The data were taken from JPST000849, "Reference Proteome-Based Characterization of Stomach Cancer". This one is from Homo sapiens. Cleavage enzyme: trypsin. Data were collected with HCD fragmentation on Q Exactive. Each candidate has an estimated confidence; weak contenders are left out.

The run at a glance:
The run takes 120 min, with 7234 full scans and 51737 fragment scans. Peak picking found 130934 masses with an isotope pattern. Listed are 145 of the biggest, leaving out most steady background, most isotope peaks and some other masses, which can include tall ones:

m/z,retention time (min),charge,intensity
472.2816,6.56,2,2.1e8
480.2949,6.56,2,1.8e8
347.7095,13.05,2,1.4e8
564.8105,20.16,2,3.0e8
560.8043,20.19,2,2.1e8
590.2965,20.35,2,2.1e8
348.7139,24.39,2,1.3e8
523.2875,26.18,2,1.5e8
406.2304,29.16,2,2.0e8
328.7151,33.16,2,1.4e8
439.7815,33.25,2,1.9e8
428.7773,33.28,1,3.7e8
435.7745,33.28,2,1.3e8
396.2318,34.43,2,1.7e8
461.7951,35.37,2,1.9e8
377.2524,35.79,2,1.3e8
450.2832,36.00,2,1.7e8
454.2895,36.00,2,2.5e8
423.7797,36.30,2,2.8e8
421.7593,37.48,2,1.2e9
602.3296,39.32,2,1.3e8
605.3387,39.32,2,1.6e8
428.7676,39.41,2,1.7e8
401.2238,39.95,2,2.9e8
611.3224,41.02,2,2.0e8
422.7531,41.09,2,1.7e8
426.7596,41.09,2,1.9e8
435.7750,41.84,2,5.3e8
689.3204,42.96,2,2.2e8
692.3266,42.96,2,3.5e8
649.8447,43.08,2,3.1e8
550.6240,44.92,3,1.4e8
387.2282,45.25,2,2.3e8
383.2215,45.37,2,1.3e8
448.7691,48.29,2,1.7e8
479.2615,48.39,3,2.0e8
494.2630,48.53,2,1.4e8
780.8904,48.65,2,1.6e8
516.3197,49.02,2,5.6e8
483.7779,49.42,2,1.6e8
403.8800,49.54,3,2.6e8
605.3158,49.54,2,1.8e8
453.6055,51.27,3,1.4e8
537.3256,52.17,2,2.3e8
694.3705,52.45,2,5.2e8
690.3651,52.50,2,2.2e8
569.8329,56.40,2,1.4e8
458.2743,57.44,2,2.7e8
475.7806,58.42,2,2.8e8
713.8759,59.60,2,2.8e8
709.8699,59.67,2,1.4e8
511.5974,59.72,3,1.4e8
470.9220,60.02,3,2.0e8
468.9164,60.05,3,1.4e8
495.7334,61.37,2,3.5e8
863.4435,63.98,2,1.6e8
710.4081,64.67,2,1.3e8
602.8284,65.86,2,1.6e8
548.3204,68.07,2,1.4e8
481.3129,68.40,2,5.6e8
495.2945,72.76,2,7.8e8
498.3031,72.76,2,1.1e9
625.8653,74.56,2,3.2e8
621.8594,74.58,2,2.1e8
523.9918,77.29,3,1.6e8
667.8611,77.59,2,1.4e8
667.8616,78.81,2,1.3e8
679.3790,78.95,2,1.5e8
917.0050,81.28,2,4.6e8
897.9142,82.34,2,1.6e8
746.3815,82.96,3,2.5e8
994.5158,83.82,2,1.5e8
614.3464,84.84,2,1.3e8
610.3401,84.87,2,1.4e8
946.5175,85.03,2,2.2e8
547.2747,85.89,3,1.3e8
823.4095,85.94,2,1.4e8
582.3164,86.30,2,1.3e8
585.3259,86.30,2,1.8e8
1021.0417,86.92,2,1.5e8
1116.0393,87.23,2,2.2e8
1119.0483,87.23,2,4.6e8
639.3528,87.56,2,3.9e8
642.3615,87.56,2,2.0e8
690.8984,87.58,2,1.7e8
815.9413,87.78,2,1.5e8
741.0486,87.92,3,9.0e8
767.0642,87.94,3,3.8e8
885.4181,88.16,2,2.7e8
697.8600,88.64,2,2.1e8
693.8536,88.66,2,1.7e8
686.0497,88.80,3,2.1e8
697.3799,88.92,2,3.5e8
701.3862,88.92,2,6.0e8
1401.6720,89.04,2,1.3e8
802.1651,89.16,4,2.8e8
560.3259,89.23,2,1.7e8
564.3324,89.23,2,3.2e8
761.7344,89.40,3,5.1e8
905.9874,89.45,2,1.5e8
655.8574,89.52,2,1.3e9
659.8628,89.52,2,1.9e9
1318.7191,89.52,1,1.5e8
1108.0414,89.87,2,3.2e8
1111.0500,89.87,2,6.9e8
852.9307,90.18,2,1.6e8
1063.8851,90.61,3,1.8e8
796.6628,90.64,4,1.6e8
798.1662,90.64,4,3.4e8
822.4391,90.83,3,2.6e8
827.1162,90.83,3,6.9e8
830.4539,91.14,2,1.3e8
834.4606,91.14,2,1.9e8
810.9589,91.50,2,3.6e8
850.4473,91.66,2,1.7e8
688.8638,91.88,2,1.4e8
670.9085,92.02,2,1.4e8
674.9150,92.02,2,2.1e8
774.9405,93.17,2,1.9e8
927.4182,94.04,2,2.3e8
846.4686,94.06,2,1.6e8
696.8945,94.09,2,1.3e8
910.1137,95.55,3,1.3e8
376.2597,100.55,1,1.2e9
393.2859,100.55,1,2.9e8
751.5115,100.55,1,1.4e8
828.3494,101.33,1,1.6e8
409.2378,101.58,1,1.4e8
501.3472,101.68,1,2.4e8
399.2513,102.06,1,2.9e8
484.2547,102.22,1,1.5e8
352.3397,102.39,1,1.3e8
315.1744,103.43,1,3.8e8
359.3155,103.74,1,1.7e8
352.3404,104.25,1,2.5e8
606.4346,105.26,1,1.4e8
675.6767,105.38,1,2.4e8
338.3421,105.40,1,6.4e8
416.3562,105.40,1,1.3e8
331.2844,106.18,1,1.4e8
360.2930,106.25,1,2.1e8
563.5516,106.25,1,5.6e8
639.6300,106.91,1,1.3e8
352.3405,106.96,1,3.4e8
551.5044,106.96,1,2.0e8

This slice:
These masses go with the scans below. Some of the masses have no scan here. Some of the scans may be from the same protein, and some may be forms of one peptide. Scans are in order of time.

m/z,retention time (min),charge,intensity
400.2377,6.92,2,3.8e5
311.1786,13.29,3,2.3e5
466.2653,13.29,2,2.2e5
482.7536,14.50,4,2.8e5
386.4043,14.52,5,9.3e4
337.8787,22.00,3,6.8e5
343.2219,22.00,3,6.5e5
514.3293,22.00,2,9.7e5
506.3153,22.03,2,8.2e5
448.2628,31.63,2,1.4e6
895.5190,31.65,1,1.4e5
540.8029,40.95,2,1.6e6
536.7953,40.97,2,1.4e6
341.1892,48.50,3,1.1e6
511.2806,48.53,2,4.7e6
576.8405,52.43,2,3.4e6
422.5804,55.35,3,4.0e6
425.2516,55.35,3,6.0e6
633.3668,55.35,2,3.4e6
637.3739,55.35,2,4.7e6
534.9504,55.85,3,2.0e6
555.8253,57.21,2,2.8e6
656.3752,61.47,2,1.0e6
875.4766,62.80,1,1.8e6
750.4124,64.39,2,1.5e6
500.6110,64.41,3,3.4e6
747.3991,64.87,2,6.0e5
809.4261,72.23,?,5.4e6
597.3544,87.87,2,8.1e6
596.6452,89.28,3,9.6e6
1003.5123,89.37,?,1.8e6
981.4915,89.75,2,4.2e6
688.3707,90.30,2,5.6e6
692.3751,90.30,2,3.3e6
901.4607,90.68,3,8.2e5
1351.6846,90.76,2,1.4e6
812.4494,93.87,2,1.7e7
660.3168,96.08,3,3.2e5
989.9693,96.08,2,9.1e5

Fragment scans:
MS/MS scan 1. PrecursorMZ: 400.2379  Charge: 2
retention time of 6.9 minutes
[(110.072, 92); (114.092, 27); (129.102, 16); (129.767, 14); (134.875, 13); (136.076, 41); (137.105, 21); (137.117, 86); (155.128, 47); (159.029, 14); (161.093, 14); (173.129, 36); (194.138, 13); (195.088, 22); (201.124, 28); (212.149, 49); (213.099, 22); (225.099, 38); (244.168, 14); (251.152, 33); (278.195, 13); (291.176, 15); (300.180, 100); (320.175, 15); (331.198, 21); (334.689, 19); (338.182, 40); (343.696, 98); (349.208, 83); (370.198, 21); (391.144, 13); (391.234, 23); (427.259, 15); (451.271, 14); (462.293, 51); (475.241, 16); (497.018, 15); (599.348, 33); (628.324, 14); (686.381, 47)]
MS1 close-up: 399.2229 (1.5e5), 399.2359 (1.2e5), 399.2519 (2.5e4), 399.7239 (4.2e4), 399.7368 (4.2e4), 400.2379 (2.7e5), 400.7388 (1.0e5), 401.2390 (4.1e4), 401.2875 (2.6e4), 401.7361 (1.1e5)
Matches:
1) LSHLHGK[Label:13C(6)15N(2)] 99%
Source protein: WD repeat-containing protein 43 (WDR43, Q15061)
Fragment matches: immonium H 110.072, y1-18 137.117, y1 155.128, a2 173.129, y2-18 194.138, int(HG) 195.088, b2 201.124, y2 212.149, int(SH) 225.099, int(HL) 251.152, y5^2 300.180, b3-18 320.175, y3-18 331.198, y6-18^2 334.689, b3 338.182, y6^2 343.696, y3 349.208, precursor-18^2 391.234, b4 451.271, y4 462.293, int(SHLH) 475.241, y5 599.348, y6 686.381

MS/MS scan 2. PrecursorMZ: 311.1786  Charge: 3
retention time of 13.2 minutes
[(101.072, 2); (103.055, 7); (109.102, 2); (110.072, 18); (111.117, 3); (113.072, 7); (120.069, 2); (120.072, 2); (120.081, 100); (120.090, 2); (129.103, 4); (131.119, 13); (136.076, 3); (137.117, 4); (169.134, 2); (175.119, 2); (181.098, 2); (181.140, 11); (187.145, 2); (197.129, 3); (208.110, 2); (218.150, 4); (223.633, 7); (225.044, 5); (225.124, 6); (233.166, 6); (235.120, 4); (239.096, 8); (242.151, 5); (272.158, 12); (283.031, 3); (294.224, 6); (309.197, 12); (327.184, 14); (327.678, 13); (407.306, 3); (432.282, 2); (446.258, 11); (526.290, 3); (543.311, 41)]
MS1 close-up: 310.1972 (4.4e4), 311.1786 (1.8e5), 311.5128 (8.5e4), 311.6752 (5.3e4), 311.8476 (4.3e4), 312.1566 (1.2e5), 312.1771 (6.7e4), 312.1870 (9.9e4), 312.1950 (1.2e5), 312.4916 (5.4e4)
Matches:
1) FLQPHQR[Label:13C(6)] 85%
Source protein: Protein SDA1 homolog (SDAD1, Q9NVU7)
Fragment matches: immonium Q 101.072, immonium H 110.072, immonium F 120.081, y1 181.140, y3^2 223.633, a2 233.166, int(PH) 235.120, int(LQ) 242.151, y4^2 272.158, y2 309.197, y5-17^2 327.678, y3 446.258, y4-17 526.290, y4 543.311

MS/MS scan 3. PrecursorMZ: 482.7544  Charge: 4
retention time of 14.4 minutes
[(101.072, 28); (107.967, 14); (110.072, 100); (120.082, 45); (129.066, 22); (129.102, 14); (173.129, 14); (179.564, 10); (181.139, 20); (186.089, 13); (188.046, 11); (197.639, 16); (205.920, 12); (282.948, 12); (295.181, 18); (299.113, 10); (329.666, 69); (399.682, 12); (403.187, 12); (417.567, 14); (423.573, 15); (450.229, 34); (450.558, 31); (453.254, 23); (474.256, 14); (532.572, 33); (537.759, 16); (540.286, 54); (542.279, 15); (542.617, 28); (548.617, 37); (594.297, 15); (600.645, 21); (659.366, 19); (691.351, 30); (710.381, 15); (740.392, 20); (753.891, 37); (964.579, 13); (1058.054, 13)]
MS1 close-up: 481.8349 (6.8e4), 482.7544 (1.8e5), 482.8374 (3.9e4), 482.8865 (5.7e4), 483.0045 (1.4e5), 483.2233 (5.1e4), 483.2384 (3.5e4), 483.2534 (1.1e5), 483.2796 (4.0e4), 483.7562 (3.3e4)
Matches:
1) GAGVHSGER[Label:13C(6)]PPHSLSSNAR[Label:13C(6)] 99%
Source protein: N-alpha-acetyltransferase 30 (NAA30, Q147X3)
Fragment matches: a2 101.072, immonium H 110.072, b2 129.066, y1 181.139, b3 186.089, y4 453.254, y5 540.286, y15^3 548.617, y17^3 600.645, y13^2 710.381, y7 740.392, y14^2 753.891

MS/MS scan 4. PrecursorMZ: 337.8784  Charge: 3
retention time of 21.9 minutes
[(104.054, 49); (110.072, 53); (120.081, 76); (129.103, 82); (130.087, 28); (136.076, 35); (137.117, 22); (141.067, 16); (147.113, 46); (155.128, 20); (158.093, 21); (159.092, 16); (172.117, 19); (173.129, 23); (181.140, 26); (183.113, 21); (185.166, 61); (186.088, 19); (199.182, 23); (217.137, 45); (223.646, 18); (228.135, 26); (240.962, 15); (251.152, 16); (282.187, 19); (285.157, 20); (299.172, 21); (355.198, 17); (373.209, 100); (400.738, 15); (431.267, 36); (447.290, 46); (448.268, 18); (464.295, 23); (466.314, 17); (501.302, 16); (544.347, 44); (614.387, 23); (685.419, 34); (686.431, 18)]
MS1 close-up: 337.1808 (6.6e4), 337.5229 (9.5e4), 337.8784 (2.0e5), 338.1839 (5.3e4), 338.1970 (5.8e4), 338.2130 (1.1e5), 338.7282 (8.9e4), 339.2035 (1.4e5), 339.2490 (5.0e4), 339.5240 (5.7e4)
Matches:
1) VLNALKPEK 99%
Source protein: Monofunctional C1-tetrahydrofolate synthase, mitochondrial (MTHFD1L, Q6UB35)
Fragment matches: y1-18 129.103, y1-17 130.087, y1 147.113, a2 185.166, y4^2 251.152, int(LNA) 299.172, y3-18 355.198, y3 373.209, y8-17^2 448.268, y4 501.302, y5 614.387, y6 685.419

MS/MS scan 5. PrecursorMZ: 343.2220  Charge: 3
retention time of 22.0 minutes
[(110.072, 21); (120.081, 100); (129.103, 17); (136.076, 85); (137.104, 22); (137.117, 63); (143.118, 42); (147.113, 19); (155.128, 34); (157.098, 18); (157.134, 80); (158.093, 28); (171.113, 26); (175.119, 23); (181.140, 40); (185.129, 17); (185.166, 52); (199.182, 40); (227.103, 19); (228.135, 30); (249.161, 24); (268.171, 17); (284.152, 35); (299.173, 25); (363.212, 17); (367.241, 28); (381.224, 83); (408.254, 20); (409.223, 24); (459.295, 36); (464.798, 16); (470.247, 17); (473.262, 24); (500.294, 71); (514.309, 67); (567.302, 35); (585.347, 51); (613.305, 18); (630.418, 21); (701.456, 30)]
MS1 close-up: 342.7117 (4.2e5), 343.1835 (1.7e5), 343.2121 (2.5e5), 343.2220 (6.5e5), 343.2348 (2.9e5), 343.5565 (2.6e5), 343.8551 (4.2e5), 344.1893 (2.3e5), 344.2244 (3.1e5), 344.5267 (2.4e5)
Matches:
1) VLNALK[Label:13C(6)15N(2)]PEK[Label:13C(6)15N(2)] 99%
Source protein: Monofunctional C1-tetrahydrofolate synthase, mitochondrial (MTHFD1L, Q6UB35)
Fragment matches: y1-18 137.117, y1 155.128, a2 185.166, y3-18 363.212, y3 381.224, y7^2 408.254, y8^2 464.798, y5 630.418, y6 701.456

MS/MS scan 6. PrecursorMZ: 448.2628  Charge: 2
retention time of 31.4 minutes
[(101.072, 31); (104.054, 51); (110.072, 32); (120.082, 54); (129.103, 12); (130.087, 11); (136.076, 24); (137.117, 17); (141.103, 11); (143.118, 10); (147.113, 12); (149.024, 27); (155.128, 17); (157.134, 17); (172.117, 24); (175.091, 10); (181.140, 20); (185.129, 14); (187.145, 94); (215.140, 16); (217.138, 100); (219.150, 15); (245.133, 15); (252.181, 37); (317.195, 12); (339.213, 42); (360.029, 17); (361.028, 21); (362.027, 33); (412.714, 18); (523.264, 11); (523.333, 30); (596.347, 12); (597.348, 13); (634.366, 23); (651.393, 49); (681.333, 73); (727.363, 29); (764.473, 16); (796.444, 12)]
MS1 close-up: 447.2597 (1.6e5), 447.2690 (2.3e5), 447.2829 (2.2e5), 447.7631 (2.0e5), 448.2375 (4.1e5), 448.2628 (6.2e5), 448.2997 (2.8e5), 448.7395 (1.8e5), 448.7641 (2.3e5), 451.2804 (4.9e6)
Matches:
1) MLQAISPK[Label:13C(6)15N(2)] 90%
2) MLQALSPK[Label:13C(6)15N(2)] 10%
These differ only by I and L, which have the same mass.
Source protein: Choline-phosphate cytidylyltransferase A (PCYT1A, P49585) (or a close relative)
Fragment matches for the leading candidate: immonium Q 101.072, immonium M 104.054, y1-18 137.117, y1 155.128, a2 217.138, b2 245.133, y2 252.181, y6-18^2 317.195, y3 339.213, y5 523.333, y6-17 634.366, y6 651.393, y7 764.473

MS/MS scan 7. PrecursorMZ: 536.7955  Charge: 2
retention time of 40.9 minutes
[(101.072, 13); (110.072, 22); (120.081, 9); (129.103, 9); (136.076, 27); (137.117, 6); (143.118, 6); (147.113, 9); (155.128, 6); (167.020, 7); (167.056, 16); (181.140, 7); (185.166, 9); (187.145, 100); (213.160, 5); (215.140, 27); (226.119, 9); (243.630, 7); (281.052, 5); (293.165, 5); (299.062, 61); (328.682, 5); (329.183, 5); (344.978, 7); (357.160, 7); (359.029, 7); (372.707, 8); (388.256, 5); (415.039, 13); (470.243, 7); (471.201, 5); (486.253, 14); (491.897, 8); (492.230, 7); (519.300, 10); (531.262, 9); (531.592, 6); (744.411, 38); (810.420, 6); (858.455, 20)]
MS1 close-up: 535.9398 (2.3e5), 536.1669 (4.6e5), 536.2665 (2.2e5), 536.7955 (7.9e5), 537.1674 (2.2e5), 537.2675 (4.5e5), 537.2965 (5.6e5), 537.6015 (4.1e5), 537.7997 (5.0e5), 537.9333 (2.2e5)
Matches:
1) TLNPQMLQK 98%
Source protein: Protein SDA1 homolog (SDAD1, Q9NVU7)
Fragment matches: immonium Q 101.072, y1-18 129.103, y1 147.113, a2 187.145, b2 215.140, int(PQ) 226.119, b3 329.183, int(PQM) 357.160, y6^2 372.707, y3 388.256, int(PQML) 470.243, int(NPQM) 471.201, y4 519.300, y6 744.411, y7 858.455

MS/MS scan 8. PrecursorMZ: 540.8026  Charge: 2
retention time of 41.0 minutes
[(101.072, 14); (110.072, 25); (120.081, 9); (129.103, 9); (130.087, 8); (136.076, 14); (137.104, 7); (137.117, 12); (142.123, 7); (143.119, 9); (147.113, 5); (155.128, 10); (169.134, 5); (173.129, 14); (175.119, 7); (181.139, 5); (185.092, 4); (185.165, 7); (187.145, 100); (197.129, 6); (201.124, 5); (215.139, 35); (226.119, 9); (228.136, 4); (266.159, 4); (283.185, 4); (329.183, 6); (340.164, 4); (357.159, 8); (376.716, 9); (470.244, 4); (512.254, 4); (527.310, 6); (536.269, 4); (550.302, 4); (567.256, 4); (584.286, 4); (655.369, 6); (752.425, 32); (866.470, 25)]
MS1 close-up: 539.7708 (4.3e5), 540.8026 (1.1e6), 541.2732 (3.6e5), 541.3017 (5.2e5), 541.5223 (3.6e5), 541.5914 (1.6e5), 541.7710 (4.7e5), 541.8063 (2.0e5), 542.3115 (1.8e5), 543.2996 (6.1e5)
Against scan 7, the neutral mass is about 8.01 Da heavier. Recurring here: scan 7's b2 and b3. Moved by the same mass, divided by the ion's charge: scan 7's y1 to 155.128, y4 to 527.310, y6 to 752.425, y6^2 to 376.716, y7 to 866.470.
Matches:
1) TLNPQMLQK[Label:13C(6)15N(2)] 99%
Source protein: Protein SDA1 homolog (SDAD1, Q9NVU7)
Fragment matches: immonium Q 101.072, y1-18 137.117, y1 155.128, a2 187.145, b2-18 197.129, b2 215.139, int(PQ) 226.119, int(LN) 228.136, y2-17 266.159, y2 283.185, b3 329.183, int(NPQ) 340.164, int(PQM) 357.159, y6^2 376.716, int(PQML) 470.244, y4 527.310, y5 655.369, y6 752.425, y7 866.470

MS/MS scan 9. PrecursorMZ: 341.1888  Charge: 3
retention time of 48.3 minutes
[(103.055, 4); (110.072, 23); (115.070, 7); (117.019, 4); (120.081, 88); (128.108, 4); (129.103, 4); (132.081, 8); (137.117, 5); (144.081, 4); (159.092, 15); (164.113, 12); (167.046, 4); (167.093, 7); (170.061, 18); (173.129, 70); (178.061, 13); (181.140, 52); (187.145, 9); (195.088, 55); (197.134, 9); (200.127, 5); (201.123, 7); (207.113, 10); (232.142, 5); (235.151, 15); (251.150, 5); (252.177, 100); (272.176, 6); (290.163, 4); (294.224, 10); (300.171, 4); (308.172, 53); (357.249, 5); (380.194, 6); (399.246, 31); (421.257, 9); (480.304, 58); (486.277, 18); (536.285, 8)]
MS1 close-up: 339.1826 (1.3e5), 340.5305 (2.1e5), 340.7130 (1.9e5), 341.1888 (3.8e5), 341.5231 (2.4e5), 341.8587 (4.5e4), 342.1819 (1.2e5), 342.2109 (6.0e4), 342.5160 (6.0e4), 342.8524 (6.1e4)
Matches:
1) GHLLDSFAR[Label:13C(6)] 99%
Source protein: Xaa-Pro aminopeptidase 1 (XPNPEP1, Q9NQW7)
Fragment matches: immonium H 110.072, immonium F 120.081, y1-17 164.113, a2 167.093, y1 181.140, b2 195.088, y3^2 200.127, y2-17 235.151, int(HL) 251.150, y2 252.177, b3-18 290.163, b3 308.172, y3 399.246, b4 421.257, y4 486.277, b5 536.285

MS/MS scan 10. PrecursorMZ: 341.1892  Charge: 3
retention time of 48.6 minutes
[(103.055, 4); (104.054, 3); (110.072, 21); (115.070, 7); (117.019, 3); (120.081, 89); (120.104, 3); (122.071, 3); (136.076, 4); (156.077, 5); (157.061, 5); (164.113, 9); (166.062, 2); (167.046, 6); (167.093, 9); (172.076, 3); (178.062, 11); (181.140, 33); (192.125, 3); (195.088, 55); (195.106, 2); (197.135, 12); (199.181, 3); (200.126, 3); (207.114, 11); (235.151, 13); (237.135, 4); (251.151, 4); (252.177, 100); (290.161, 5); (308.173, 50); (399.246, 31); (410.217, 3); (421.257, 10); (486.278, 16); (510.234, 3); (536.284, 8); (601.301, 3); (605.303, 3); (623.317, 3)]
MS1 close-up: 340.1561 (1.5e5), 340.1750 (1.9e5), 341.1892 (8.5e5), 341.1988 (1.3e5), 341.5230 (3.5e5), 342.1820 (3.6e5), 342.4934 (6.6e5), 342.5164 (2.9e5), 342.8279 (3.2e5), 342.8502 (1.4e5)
Same precursor as scan 9 and at about the same time. Recurring here: scan 9's b3, b4, b5, y1, y2, y3, y3^2 and y4.
Matches:
1) GHLLDSFAR[Label:13C(6)] 99%
Source protein: Xaa-Pro aminopeptidase 1 (XPNPEP1, Q9NQW7)
Fragment matches: immonium H 110.072, immonium F 120.081, y1-17 164.113, a2 167.093, y1 181.140, b2 195.088, y3^2 200.126, y2-17 235.151, int(HL) 251.151, y2 252.177, b3-18 290.161, b3 308.173, y3 399.246, b4 421.257, y4 486.278, b5 536.284, y5 601.301, b6-18 605.303, b6 623.317

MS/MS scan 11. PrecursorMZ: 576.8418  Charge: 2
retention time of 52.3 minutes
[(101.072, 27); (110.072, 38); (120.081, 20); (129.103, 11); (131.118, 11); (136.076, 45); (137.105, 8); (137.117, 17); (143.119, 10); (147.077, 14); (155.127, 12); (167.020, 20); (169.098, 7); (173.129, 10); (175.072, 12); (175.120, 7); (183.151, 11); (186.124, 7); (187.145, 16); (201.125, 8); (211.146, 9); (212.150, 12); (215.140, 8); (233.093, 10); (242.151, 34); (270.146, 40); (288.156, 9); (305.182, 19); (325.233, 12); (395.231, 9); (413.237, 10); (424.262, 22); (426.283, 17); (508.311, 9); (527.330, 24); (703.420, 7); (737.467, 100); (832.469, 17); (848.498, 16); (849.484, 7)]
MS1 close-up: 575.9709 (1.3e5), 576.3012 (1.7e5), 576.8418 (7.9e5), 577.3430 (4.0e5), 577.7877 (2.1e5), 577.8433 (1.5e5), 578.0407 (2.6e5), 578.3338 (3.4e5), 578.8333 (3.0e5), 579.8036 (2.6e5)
Matches:
1) SSLQPITTLGK[Label:13C(6)15N(2)] 99%
Source protein: Inactive tyrosine-protein kinase 7 (PTK7, Q13308)
Fragment matches: immonium Q 101.072, y1-18 137.117, a2 147.077, y1 155.127, int(SL-28) 173.129, b2 175.072, int(PI-28) 183.151, int(IT-28) 187.145, int(SL) 201.125, int(PI) 211.146, y2 212.150, int(IT) 215.140, int(LQ) 242.151, b3-18 270.146, b3 288.156, y3 325.233, y8-18^2 424.262, y4 426.283, y5 527.330, y7 737.467, y8-17 848.498

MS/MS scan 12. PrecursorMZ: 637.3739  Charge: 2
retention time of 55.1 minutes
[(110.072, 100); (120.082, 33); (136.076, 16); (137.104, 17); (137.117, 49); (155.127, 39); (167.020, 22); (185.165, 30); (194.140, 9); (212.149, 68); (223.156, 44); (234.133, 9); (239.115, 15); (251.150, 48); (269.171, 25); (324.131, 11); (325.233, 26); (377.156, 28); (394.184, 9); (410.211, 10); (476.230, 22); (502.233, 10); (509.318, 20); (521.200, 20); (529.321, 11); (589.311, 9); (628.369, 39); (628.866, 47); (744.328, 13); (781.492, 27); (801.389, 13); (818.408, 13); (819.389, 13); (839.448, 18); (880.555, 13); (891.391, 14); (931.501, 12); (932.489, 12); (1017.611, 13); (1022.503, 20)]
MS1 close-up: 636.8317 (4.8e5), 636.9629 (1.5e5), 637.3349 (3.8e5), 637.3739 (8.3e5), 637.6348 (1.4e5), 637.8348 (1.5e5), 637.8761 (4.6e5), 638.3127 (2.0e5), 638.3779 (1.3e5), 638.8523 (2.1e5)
Matches:
1) QQHVIETLIGK[Label:13C(6)15N(2)] 99%
Source protein: T-complex protein 1 subunit epsilon (CCT5, P48643)
Fragment matches: immonium H 110.072, y1-18 137.117, y1 155.127, y2-18 194.140, y2 212.149, b2-18 239.115, y3 325.233, b3-17 377.156, b3 394.184, b4-17 476.230, y9^2 509.318, b5-17 589.311, precursor-18^2 628.369, precursor-18^2 isotope 628.866, y7 781.492, y8 880.555, b8-18 931.501, b8-17 932.489, y9 1017.611

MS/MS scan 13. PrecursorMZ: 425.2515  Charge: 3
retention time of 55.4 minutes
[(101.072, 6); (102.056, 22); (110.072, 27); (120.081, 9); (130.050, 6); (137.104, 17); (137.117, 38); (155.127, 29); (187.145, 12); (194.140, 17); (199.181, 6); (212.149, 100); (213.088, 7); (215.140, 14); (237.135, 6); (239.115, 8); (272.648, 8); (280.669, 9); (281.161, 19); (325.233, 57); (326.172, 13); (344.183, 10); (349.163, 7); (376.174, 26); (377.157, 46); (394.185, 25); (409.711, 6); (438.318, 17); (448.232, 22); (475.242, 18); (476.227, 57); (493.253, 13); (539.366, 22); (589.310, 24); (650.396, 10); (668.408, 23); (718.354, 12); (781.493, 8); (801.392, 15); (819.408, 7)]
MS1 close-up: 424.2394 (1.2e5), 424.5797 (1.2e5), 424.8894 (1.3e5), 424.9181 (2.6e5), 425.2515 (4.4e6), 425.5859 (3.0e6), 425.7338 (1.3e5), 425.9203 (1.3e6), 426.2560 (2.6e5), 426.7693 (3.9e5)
Same neutral mass as scan 12, in a different charge state and at about the same time. Shared peaks include that scan's b3, y1, y2, y3 and y7.
Matches:
1) QQHVIETLIGK[Label:13C(6)15N(2)] 99%
Source protein: T-complex protein 1 subunit epsilon (CCT5, P48643)
Fragment matches: a1 101.072, immonium E 102.056, immonium H 110.072, y1-18 137.117, y1 155.127, int(TL-28) 187.145, y2-18 194.140, y2 212.149, int(TL) 215.140, int(HV) 237.135, b2-18 239.115, y3 325.233, int(IET-18) 326.172, int(IET) 344.183, b3-18 376.174, b3-17 377.157, b3 394.185, b7-18^2 409.711, y4 438.318, b4-18 475.242, b4-17 476.227, b4 493.253, y5 539.366, b5-17 589.310, y6-18 650.396, y6 668.408, b6-17 718.354, y7 781.493, b7-17 819.408

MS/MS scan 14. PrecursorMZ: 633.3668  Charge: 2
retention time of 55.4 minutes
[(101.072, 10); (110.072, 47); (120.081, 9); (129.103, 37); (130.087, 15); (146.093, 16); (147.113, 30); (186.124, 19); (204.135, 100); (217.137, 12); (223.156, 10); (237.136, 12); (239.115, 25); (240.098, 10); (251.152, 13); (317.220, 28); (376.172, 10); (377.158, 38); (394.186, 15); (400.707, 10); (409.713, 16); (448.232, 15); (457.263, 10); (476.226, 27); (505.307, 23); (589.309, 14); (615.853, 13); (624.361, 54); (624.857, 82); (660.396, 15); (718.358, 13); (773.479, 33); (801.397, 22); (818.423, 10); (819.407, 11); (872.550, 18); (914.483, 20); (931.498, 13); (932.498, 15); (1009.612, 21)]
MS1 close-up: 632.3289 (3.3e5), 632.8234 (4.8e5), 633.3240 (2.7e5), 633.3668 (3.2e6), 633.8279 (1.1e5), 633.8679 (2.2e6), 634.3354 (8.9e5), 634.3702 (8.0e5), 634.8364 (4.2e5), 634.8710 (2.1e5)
Against scan 13, this peptide measures about 8.01 Da lighter. Recurring here: scan 13's b3. Moved by the same mass: scan 13's y1 to 147.113, y2 to 204.135, y3 to 317.220, y6 to 660.396, y7 to 773.479.
Matches:
1) QQHVIETLIGK 99%
Source protein: T-complex protein 1 subunit epsilon (CCT5, P48643)
Fragment matches: a1 101.072, immonium H 110.072, y1-18 129.103, y1-17 130.087, y1 147.113, y2-18 186.124, y2 204.135, int(HV) 237.136, b2-18 239.115, b2-17 240.098, y3 317.220, b3-18 376.172, b3-17 377.158, b3 394.186, b7-18^2 409.713, b4-17 476.226, y9^2 505.307, b5-17 589.309, precursor-18^2 624.361, precursor-17^2 624.857, y6 660.396, b6-17 718.358, y7 773.479, b7-18 818.423, b7-17 819.407, y8 872.550, b8-18 931.498, b8-18 isotope 932.498, y9 1009.612

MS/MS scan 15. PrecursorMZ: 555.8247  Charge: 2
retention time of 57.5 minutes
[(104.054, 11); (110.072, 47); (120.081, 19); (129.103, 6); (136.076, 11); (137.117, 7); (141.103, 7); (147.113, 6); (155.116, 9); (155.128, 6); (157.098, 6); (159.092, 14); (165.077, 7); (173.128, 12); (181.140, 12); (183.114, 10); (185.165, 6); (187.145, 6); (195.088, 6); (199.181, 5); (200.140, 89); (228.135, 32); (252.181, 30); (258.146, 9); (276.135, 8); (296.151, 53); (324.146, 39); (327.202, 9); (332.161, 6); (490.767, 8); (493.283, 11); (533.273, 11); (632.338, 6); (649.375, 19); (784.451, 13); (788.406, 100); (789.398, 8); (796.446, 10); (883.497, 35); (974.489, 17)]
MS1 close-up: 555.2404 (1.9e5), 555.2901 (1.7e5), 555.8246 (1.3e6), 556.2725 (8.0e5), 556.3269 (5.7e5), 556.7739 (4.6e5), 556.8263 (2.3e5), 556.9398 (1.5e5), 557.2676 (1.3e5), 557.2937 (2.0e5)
Matches:
1) NIVFQSAVPK[Label:13C(6)15N(2)] 35%
Source protein: ADP-ribosylation factor-binding protein GGA1 (GGA1, Q9UJY5), if the peptide is right
Fragment matches: immonium F 120.081, y1-18 137.117, y1 155.128, a2 200.140, b2 228.135, y2 252.181, int(SAV) 258.146, b3 327.202, y7 784.451, y8 883.497

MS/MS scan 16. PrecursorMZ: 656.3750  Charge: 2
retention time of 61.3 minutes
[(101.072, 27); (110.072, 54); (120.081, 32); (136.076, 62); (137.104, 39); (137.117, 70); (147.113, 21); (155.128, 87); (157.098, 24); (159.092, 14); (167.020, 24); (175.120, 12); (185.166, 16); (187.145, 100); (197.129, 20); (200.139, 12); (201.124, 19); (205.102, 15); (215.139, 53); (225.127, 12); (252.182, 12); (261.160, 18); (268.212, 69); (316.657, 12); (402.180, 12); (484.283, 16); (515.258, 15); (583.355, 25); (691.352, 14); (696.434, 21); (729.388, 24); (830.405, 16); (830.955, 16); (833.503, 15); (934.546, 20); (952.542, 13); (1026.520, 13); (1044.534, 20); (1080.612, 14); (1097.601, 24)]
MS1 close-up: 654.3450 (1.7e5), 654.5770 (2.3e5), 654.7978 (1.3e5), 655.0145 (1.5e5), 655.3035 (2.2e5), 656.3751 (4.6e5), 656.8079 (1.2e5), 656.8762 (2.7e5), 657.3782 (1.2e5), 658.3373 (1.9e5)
Matches:
1) TLYTHIVTDIK[Label:13C(6)15N(2)] 99%
Source protein: Protein SDA1 homolog (SDAD1, Q9NVU7)
Fragment matches: immonium H 110.072, immonium Y 136.076, y1-18 137.117, y1 155.128, a2 187.145, b2-18 197.129, int(VT) 201.124, b2 215.139, y2 268.212, int(YTH) 402.180, y4 484.283, y5 583.355, y6 696.434, b6 729.388, y7 833.503, y8 934.546, b9-18 1026.520, b9 1044.534, y9 1097.601

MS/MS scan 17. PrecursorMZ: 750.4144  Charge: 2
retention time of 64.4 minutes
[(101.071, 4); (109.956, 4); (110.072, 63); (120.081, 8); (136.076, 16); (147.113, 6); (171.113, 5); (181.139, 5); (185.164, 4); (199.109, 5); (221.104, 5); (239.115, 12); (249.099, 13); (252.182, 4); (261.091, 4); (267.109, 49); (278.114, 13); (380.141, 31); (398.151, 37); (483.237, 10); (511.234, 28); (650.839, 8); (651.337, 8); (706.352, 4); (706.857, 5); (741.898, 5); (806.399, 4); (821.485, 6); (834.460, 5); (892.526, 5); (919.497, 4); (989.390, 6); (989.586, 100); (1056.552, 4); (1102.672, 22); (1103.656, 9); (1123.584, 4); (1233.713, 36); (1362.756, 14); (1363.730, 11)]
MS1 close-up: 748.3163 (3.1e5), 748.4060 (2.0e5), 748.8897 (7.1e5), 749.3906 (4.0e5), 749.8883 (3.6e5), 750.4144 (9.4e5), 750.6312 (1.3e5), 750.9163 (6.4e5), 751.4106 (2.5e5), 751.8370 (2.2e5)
Matches:
1) HEMLPASLIQAQR[Label:13C(6)] 99%
Source protein: 6-phosphogluconate dehydrogenase, decarboxylating (PGD, P52209)
Fragment matches: immonium Q 101.071, immonium H 110.072, y1 181.139, a2 239.115, b2-18 249.099, int(EM) 261.091, b2 267.109, b3-18 380.141, b3 398.151, a4 483.237, b4 511.234, b12-18^2 651.337, precursor-17^2 741.898, y8 892.526, y9 989.586, y10 1102.672, y11 1233.713, y12 1362.756

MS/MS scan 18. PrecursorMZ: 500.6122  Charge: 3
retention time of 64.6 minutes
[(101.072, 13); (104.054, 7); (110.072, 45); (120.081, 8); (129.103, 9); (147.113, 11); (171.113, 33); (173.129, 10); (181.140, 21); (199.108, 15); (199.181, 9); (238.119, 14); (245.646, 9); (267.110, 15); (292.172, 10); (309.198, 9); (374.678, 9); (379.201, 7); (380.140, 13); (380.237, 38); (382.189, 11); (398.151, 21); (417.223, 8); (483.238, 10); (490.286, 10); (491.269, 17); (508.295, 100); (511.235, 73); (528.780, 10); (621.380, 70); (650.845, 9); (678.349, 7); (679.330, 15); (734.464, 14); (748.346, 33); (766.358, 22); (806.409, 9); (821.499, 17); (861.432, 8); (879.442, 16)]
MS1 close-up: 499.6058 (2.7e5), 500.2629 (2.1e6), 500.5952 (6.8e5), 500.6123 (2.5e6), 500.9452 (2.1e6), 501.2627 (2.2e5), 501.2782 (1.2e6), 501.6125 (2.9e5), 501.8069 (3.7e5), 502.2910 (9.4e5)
The same neutral mass as scan 17, in a different charge state and at about the same time. Shared peaks include that scan's b2, b3, b4 and y1.
Matches:
1) HEMLPASLIQAQR[Label:13C(6)] 99%
Source protein: 6-phosphogluconate dehydrogenase, decarboxylating (PGD, P52209)
Fragment matches: immonium Q 101.072, immonium M 104.054, immonium H 110.072, y1 181.140, b2 267.110, y2-17 292.172, y2 309.198, b7-18^2 374.678, b3-18 380.140, y3 380.237, b3 398.151, a4 483.238, y4-18 490.286, y4-17 491.269, y4 508.295, b4 511.235, y5 621.380, b6 679.330, y6 734.464, b7-18 748.346, b7 766.358, y7 821.499, b8-18 861.432, b8 879.442

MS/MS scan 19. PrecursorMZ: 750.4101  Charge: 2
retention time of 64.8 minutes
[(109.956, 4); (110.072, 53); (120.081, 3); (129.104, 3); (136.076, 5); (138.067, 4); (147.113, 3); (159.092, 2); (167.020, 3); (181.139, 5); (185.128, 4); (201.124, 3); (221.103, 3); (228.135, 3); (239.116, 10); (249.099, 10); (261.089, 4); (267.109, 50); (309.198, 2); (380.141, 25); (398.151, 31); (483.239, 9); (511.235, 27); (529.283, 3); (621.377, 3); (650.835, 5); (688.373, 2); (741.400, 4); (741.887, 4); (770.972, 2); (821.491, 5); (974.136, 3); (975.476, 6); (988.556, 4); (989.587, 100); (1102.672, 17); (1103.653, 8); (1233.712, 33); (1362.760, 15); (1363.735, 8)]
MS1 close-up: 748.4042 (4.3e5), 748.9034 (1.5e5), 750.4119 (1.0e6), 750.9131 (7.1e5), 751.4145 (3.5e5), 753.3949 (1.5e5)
The same precursor as scan 17 and at about the same time. The peaks in common include scan 17's b2, b3, b4, y1, y9, y10, y11 and y12.
Matches:
1) HEMLPASLIQAQR[Label:13C(6)] 99%
Source protein: 6-phosphogluconate dehydrogenase, decarboxylating (PGD, P52209)
Fragment matches: immonium H 110.072, y1 181.139, int(SL) 201.124, a2 239.116, b2-18 249.099, int(EM) 261.089, b2 267.109, y2 309.198, b3-18 380.141, b3 398.151, a4 483.239, b4 511.235, y5 621.377, precursor-18^2 741.400, y7 821.491, y9 989.587, y10 1102.672, y11 1233.712, y12 1362.760

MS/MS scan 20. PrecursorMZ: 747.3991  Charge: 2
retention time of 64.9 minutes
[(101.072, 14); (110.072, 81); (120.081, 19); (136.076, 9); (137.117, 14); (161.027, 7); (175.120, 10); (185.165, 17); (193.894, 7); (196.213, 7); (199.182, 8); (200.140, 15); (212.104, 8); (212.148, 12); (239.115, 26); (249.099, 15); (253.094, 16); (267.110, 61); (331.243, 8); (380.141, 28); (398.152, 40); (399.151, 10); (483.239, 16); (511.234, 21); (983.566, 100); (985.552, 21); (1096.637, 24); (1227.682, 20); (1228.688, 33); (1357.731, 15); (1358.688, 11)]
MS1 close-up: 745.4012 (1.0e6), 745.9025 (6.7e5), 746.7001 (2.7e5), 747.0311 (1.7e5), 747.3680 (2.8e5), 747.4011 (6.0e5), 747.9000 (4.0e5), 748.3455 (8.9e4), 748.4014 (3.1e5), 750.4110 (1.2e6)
Compared with scan 19, the neutral mass is about 6.02 Da lighter. The peaks in common include that scan's b2, b3 and b4. Shifted by that mass: that scan's y1 to 175.120, y9 to 983.566, y10 to 1096.637, y11 to 1227.682.
Matches:
1) HEMLPASLIQAQR 90%
Source protein: 6-phosphogluconate dehydrogenase, decarboxylating (PGD, P52209)
Fragment matches: immonium Q 101.072, immonium H 110.072, y1 175.120, a2 239.115, b2-18 249.099, b2 267.110, b3-18 380.141, b3 398.152, a4 483.239, b4 511.234, y9 983.566, y10 1096.637, y11 1227.682

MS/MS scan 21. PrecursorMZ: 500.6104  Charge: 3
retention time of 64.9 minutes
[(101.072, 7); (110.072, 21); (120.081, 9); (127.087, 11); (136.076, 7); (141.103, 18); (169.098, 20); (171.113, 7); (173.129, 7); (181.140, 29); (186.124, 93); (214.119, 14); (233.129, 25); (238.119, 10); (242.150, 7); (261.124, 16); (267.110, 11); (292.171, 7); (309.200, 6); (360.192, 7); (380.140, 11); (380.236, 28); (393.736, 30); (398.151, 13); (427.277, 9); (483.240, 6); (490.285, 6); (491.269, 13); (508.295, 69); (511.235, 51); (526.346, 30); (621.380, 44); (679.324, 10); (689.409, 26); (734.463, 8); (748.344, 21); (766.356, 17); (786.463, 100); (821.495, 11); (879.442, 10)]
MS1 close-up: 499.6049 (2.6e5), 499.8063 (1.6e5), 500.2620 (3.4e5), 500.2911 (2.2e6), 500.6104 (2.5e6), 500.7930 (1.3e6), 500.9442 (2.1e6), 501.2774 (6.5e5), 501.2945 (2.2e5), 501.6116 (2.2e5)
The same neutral mass as scan 19, at another charge and at about the same time. Shared peaks include that scan's b2, b3, b4, y1, y2, y5 and y7.
Matches:
1) HEMLPASLIQAQR[Label:13C(6)] 99%
Source protein: 6-phosphogluconate dehydrogenase, decarboxylating (PGD, P52209)
Fragment matches: immonium Q 101.072, immonium H 110.072, int(PA-28) 141.103, int(PA) 169.098, y1 181.140, int(IQ) 242.150, b2 267.110, y2-17 292.171, y2 309.200, b3-18 380.140, y3 380.236, b3 398.151, a4 483.240, y4-18 490.285, y4-17 491.269, y4 508.295, b4 511.235, y5 621.380, b6 679.324, y6 734.463, b7-18 748.344, b7 766.356, y7 821.495, b8 879.442

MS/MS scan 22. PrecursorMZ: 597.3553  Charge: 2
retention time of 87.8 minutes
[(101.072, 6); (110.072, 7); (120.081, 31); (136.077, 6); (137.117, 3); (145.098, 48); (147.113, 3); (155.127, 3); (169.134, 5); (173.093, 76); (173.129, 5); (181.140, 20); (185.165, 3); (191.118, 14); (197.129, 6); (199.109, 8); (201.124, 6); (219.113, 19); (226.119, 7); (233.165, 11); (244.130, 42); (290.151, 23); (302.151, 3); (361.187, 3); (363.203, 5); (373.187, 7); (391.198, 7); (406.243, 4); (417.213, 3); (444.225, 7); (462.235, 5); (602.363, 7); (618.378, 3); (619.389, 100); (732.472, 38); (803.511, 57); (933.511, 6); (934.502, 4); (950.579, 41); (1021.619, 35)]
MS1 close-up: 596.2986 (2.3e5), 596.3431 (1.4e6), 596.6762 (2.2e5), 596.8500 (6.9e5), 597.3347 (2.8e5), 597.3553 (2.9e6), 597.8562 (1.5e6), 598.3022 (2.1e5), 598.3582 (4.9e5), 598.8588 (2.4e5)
Matches:
1) TAAFALPVLER[Label:13C(6)] 99%
Source protein: Probable ATP-dependent RNA helicase DDX27 (DDX27, Q96GQ7)
Fragment matches: immonium F 120.081, a2 145.098, int(PV-28) 169.134, b2 173.093, y1 181.140, int(AF-28) 191.118, int(PV) 197.129, int(AF) 219.113, b3-18 226.119, b3 244.130, int(AAF) 290.151, int(AAFA) 361.187, a4 363.203, b4-18 373.187, b4 391.198, y3-17 406.243, b5-18 444.225, b5 462.235, y5-17 602.363, y5 619.389, y6 732.472, y7 803.511, y8 950.579, y9 1021.619

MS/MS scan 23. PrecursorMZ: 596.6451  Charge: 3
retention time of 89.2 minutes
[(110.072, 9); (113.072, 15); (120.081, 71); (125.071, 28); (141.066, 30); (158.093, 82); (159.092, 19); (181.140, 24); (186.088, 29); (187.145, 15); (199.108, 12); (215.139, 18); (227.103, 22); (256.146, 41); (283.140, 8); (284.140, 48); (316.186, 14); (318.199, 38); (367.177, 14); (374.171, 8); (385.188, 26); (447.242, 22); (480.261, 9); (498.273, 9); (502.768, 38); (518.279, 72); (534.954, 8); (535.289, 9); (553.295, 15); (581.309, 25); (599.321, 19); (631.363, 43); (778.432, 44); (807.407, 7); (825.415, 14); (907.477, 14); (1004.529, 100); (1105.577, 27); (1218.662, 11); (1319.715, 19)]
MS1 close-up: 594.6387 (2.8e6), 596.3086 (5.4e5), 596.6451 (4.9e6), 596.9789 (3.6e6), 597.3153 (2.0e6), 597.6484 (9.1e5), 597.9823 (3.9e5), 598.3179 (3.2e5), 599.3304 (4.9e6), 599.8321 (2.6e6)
Matches:
1) NAPWTLTPEFLAEHR[Label:13C(6)] 99%
Source protein: Choline-phosphate cytidylyltransferase A (PCYT1A, P49585)
Fragment matches: immonium H 110.072, immonium F 120.081, a2 158.093, immonium W 159.092, y1 181.140, b2 186.088, int(TL-28) 187.145, int(TP) 199.108, int(TL) 215.139, int(PE) 227.103, int(PW-28) 256.146, b3 283.140, int(PW) 284.140, y5^2 316.186, y2 318.199, int(PWT-18) 367.177, int(PEF) 374.171, int(PWT) 385.188, y3 447.242, int(PWTL) 498.273, y8^2 502.768, y4 518.279, y13^3 534.954, y13^3 isotope 535.289, y9^2 553.295, int(PWTLT) 599.321, y5 631.363, y6 778.432, y7 907.477, y8 1004.529, y9 1105.577, y10 1218.662, y11 1319.715

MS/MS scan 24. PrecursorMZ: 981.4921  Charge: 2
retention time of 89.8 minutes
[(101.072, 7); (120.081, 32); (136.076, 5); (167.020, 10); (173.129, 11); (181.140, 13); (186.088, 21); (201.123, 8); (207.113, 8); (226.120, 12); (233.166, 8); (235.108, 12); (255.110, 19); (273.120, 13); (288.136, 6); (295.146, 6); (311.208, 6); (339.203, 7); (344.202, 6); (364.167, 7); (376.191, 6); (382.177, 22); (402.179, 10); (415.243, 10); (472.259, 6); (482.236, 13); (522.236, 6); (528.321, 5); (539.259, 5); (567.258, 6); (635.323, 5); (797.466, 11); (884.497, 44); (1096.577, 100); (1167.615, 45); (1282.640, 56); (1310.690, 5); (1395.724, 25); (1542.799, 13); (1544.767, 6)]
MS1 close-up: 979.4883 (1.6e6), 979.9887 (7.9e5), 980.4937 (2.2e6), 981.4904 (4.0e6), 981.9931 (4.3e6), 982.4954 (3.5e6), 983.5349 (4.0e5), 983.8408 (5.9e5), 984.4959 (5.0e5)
Matches:
1) GQSFFIDAPDSPATLAYR[Label:13C(6)] 99%
Source protein: Cytosolic Fe-S cluster assembly factor NUBP1 (NUBP1, P53384)
Fragment matches: immonium Q 101.072, immonium F 120.081, immonium Y 136.076, y1 181.140, b2 186.088, int(SF-28) 207.113, int(SF) 235.108, b3-18 255.110, b3 273.120, int(FF) 295.146, y2 344.202, int(SFF-18) 364.167, int(FID) 376.191, int(SFF) 382.177, b4-18 402.179, y3 415.243, y4 528.321, a5 539.259, b5 567.258, y7 797.466, y8 884.497, y10 1096.577, y11 1167.615, y12 1282.640, y13 1395.724, y14 1542.799

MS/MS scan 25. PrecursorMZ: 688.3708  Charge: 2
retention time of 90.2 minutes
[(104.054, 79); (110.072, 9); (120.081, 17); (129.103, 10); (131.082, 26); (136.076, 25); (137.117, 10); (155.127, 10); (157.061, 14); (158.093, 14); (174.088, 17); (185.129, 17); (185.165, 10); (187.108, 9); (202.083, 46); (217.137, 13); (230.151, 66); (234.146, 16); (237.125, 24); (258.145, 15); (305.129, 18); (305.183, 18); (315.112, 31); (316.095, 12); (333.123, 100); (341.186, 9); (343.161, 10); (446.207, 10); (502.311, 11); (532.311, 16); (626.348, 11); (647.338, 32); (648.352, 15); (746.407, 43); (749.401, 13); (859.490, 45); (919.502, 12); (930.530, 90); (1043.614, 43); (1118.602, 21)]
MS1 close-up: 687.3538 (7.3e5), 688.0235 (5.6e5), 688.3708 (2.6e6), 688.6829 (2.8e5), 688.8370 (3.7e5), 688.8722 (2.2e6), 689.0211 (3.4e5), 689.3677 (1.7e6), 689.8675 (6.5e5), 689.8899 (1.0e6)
Matches:
1) NSMIALVDNLASK 99%
Source protein: Unconventional myosin-Id (MYO1D, O94832)
Fragment matches: immonium M 104.054, y1-18 129.103, a2 174.088, int(IA) 185.129, b2 202.083, y2 234.146, a3 305.129, y3 305.183, b3-18 315.112, b3-17 316.095, b3 333.123, int(DNL) 343.161, b4 446.207, y5 532.311, y6 647.338, y7 746.407, y8 859.490, y9 930.530, y10 1043.614

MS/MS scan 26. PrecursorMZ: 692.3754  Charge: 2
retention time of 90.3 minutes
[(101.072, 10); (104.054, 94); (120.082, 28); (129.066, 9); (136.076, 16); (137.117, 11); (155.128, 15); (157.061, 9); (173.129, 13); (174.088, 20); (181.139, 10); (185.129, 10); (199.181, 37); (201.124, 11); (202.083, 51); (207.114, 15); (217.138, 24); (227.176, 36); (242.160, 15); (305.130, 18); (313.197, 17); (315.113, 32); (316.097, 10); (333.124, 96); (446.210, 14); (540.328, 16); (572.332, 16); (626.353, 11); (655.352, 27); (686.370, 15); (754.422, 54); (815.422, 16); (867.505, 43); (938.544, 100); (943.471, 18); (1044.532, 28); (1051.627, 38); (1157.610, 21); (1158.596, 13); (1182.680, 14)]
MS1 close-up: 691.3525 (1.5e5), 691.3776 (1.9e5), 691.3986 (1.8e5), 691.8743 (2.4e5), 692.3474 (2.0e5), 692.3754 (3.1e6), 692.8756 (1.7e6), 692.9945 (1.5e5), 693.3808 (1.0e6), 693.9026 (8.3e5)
Against scan 25, this peptide measures about 8.01 Da heavier. Shared peaks include scan 25's b2, b3 and b4. Moved by the same mass: that scan's y2 to 242.160, y3 to 313.197, y5 to 540.328, y6 to 655.352, y7 to 754.422.
Matches:
1) NSMIALVDNLASK[Label:13C(6)15N(2)] 99%
Source protein: Unconventional myosin-Id (MYO1D, O94832)
Fragment matches: immonium M 104.054, y1-18 137.117, y1 155.128, a2 174.088, int(IA) 185.129, b2 202.083, y2 242.160, a3 305.130, y3 313.197, b3-18 315.113, b3-17 316.097, b3 333.124, b4 446.210, y5 540.328, y12-18^2 626.353, y6 655.352, y7 754.422, y8 867.505, y9 938.544, y10 1051.627

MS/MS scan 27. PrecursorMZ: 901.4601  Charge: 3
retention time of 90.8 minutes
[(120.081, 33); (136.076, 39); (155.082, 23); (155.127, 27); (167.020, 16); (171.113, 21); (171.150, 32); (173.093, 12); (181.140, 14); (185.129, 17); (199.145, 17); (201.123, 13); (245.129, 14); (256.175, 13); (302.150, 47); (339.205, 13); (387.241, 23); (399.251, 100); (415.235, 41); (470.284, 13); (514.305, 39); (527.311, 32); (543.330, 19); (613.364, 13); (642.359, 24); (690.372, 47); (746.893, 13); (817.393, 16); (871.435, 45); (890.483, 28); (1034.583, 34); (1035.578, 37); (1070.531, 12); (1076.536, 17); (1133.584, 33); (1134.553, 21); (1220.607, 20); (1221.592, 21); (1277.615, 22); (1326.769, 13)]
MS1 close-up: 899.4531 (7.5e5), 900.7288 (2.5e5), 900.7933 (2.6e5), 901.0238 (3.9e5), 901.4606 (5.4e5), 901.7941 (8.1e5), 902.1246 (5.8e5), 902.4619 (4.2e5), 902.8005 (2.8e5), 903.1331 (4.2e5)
Matches:
1) VVPGFIVQGGDPTGTGSGGESIYGAPFK[Label:13C(6)15N(2)] 90%
Source protein: Spliceosome-associated protein CWC27 homolog (CWC27, Q6UX04)
Fragment matches: immonium F 120.081, immonium Y 136.076, int(PG) 155.082, y1 155.127, a2 171.150, b2 199.145, int(SI) 201.123, int(PF) 245.129, int(PGF) 302.150, y3 399.251, int(PGFI) 415.235, y4 470.284, int(PGFIV) 514.305, y5 527.311, b6 613.364, int(PGFIVQ) 642.359, y6 690.372, y17^2 817.393, y8 890.483, y10 1076.536, y11 1133.584, y12 1220.607, y13 1277.615

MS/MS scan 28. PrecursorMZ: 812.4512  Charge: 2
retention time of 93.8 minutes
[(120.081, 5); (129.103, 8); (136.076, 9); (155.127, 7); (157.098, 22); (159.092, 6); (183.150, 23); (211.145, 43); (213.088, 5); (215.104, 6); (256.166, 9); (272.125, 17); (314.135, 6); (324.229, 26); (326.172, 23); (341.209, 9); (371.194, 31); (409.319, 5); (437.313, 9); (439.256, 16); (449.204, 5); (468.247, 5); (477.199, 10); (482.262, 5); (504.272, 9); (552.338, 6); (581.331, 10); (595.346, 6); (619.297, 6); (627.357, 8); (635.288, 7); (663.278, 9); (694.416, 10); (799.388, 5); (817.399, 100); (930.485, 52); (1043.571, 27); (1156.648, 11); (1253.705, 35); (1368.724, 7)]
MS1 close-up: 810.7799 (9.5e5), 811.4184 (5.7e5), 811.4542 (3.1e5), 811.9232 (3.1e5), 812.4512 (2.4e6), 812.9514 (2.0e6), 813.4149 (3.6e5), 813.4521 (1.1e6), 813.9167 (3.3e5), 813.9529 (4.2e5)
Matches:
1) VGVDPLIIPTDYWK[Label:13C(6)15N(2)] 99%
Source protein: Xaa-Pro aminopeptidase 1 (XPNPEP1, Q9NQW7)
Fragment matches: a2 129.103, immonium Y 136.076, y1 155.127, b2 157.098, immonium W 159.092, int(PL-28) 183.150, int(PL) 211.145, int(DP) 213.088, int(VD) 215.104, b3 256.166, int(GVD) 272.125, int(PTD) 314.135, int(PLI) 324.229, int(DPL) 326.172, y2 341.209, b4 371.194, int(PLII) 437.313, int(DPLI) 439.256, b5 468.247, int(PTDY) 477.199, y3 504.272, b6 581.331, y4 619.297, y10^2 627.357, int(PTDYW) 663.278, b7 694.416, y6-18 799.388, y6 817.399, y7 930.485, y8 1043.571, y9 1156.648, y10 1253.705, y11 1368.724

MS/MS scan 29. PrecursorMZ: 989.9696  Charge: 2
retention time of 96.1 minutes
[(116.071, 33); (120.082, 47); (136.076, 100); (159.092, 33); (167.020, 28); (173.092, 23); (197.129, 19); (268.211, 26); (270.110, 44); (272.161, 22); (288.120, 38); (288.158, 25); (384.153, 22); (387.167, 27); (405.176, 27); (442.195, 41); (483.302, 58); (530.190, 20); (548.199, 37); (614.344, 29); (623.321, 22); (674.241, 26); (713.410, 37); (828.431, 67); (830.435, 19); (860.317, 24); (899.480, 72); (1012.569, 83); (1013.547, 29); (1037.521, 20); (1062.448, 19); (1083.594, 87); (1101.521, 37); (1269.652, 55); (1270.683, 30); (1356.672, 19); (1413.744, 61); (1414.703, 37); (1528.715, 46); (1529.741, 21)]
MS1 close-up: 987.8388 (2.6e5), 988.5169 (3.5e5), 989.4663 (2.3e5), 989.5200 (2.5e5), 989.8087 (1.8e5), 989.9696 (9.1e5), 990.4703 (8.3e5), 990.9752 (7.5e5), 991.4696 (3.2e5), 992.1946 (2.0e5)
Matches:
1) EGTYDGSWALADVMSQLK[Label:13C(6)15N(2)] 99%
Source protein: Probable ATP-dependent RNA helicase DDX27 (DDX27, Q96GQ7)
Fragment matches: immonium Y 136.076, immonium W 159.092, y2 268.211, b3-18 270.110, b3 288.120, y4 483.302, b5-18 548.199, y5 614.344, y6 713.410, y7 828.431, y8 899.480, y9 1012.569, b10-18 1062.448, y10 1083.594, y13 1413.744

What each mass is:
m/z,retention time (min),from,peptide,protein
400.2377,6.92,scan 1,LSHLHGK[Label:13C(6)15N(2)],WDR43
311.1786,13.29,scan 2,FLQPHQR[Label:13C(6)],SDAD1
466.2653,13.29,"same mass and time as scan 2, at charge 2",FLQPHQR[Label:13C(6)],SDAD1
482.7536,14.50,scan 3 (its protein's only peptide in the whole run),GAGVHSGER[Label:13C(6)]PPHSLSSNAR[Label:13C(6)],NAA30 (rests on one peptide)
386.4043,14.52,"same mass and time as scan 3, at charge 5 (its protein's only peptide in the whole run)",GAGVHSGER[Label:13C(6)]PPHSLSSNAR[Label:13C(6)],NAA30 (rests on one peptide)
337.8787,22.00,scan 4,VLNALKPEK,MTHFD1L
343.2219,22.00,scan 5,VLNALK[Label:13C(6)15N(2)]PEK[Label:13C(6)15N(2)],MTHFD1L
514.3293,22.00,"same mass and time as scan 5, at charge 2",VLNALK[Label:13C(6)15N(2)]PEK[Label:13C(6)15N(2)],MTHFD1L
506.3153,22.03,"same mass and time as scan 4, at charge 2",VLNALKPEK,MTHFD1L
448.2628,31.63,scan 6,MLQAISPK[Label:13C(6)15N(2)],PCYT1A (or a close relative)
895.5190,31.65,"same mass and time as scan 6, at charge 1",MLQAISPK[Label:13C(6)15N(2)],PCYT1A (or a close relative)
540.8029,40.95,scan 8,TLNPQMLQK[Label:13C(6)15N(2)],SDAD1
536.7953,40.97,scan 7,TLNPQMLQK,SDAD1
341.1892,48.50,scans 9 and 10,GHLLDSFAR[Label:13C(6)],XPNPEP1
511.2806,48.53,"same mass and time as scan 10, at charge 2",GHLLDSFAR[Label:13C(6)],XPNPEP1
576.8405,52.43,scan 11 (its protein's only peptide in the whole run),SSLQPITTLGK[Label:13C(6)15N(2)],PTK7 (rests on one peptide)
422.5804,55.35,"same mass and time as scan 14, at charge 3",QQHVIETLIGK,CCT5
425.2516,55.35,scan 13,QQHVIETLIGK[Label:13C(6)15N(2)],CCT5
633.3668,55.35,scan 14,QQHVIETLIGK,CCT5
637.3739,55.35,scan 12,QQHVIETLIGK[Label:13C(6)15N(2)],CCT5
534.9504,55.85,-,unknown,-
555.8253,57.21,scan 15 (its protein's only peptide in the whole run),NIVFQSAVPK[Label:13C(6)15N(2)] (only a guess),"GGA1, if the peptide is right (rests on one peptide)"
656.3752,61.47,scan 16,TLYTHIVTDIK[Label:13C(6)15N(2)],SDAD1
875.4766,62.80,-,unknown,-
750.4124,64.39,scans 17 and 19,HEMLPASLIQAQR[Label:13C(6)],PGD
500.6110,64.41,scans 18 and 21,HEMLPASLIQAQR[Label:13C(6)],PGD
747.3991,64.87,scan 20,HEMLPASLIQAQR,PGD
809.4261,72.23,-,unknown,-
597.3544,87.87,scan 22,TAAFALPVLER[Label:13C(6)],DDX27
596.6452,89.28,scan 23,NAPWTLTPEFLAEHR[Label:13C(6)],PCYT1A
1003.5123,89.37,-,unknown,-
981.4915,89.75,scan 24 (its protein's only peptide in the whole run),GQSFFIDAPDSPATLAYR[Label:13C(6)],NUBP1 (rests on one peptide)
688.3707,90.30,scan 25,NSMIALVDNLASK,MYO1D
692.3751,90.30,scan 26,NSMIALVDNLASK[Label:13C(6)15N(2)],MYO1D
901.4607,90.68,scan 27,VVPGFIVQGGDPTGTGSGGESIYGAPFK[Label:13C(6)15N(2)],CWC27
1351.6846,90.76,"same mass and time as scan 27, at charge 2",VVPGFIVQGGDPTGTGSGGESIYGAPFK[Label:13C(6)15N(2)],CWC27
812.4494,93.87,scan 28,VGVDPLIIPTDYWK[Label:13C(6)15N(2)],XPNPEP1
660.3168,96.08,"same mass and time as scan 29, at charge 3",EGTYDGSWALADVMSQLK[Label:13C(6)15N(2)],DDX27
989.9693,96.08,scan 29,EGTYDGSWALADVMSQLK[Label:13C(6)15N(2)],DDX27

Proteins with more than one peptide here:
- Scans 2, 7, 8 and 16: 3 peptides of Protein SDA1 homolog (SDAD1, Q9NVU7). These scans cover residues 136-146, 342-348 and 441-449 of its 687 residues.
- Scans 6 and 23: 2 peptides of Choline-phosphate cytidylyltransferase A (PCYT1A, P49585). These scans cover residues 148-162 and 310-317 of its 367 residues. 1 of the peptides could also come from a close relative.
- Scans 9, 10 and 28: 2 peptides of Xaa-Pro aminopeptidase 1 (XPNPEP1, Q9NQW7). These scans cover residues 117-130 and 465-473 of its 623 residues.
- Scans 22 and 29: 2 peptides of Probable ATP-dependent RNA helicase DDX27 (DDX27, Q96GQ7). These scans cover residues 61-78 and 238-248 of its 765 residues.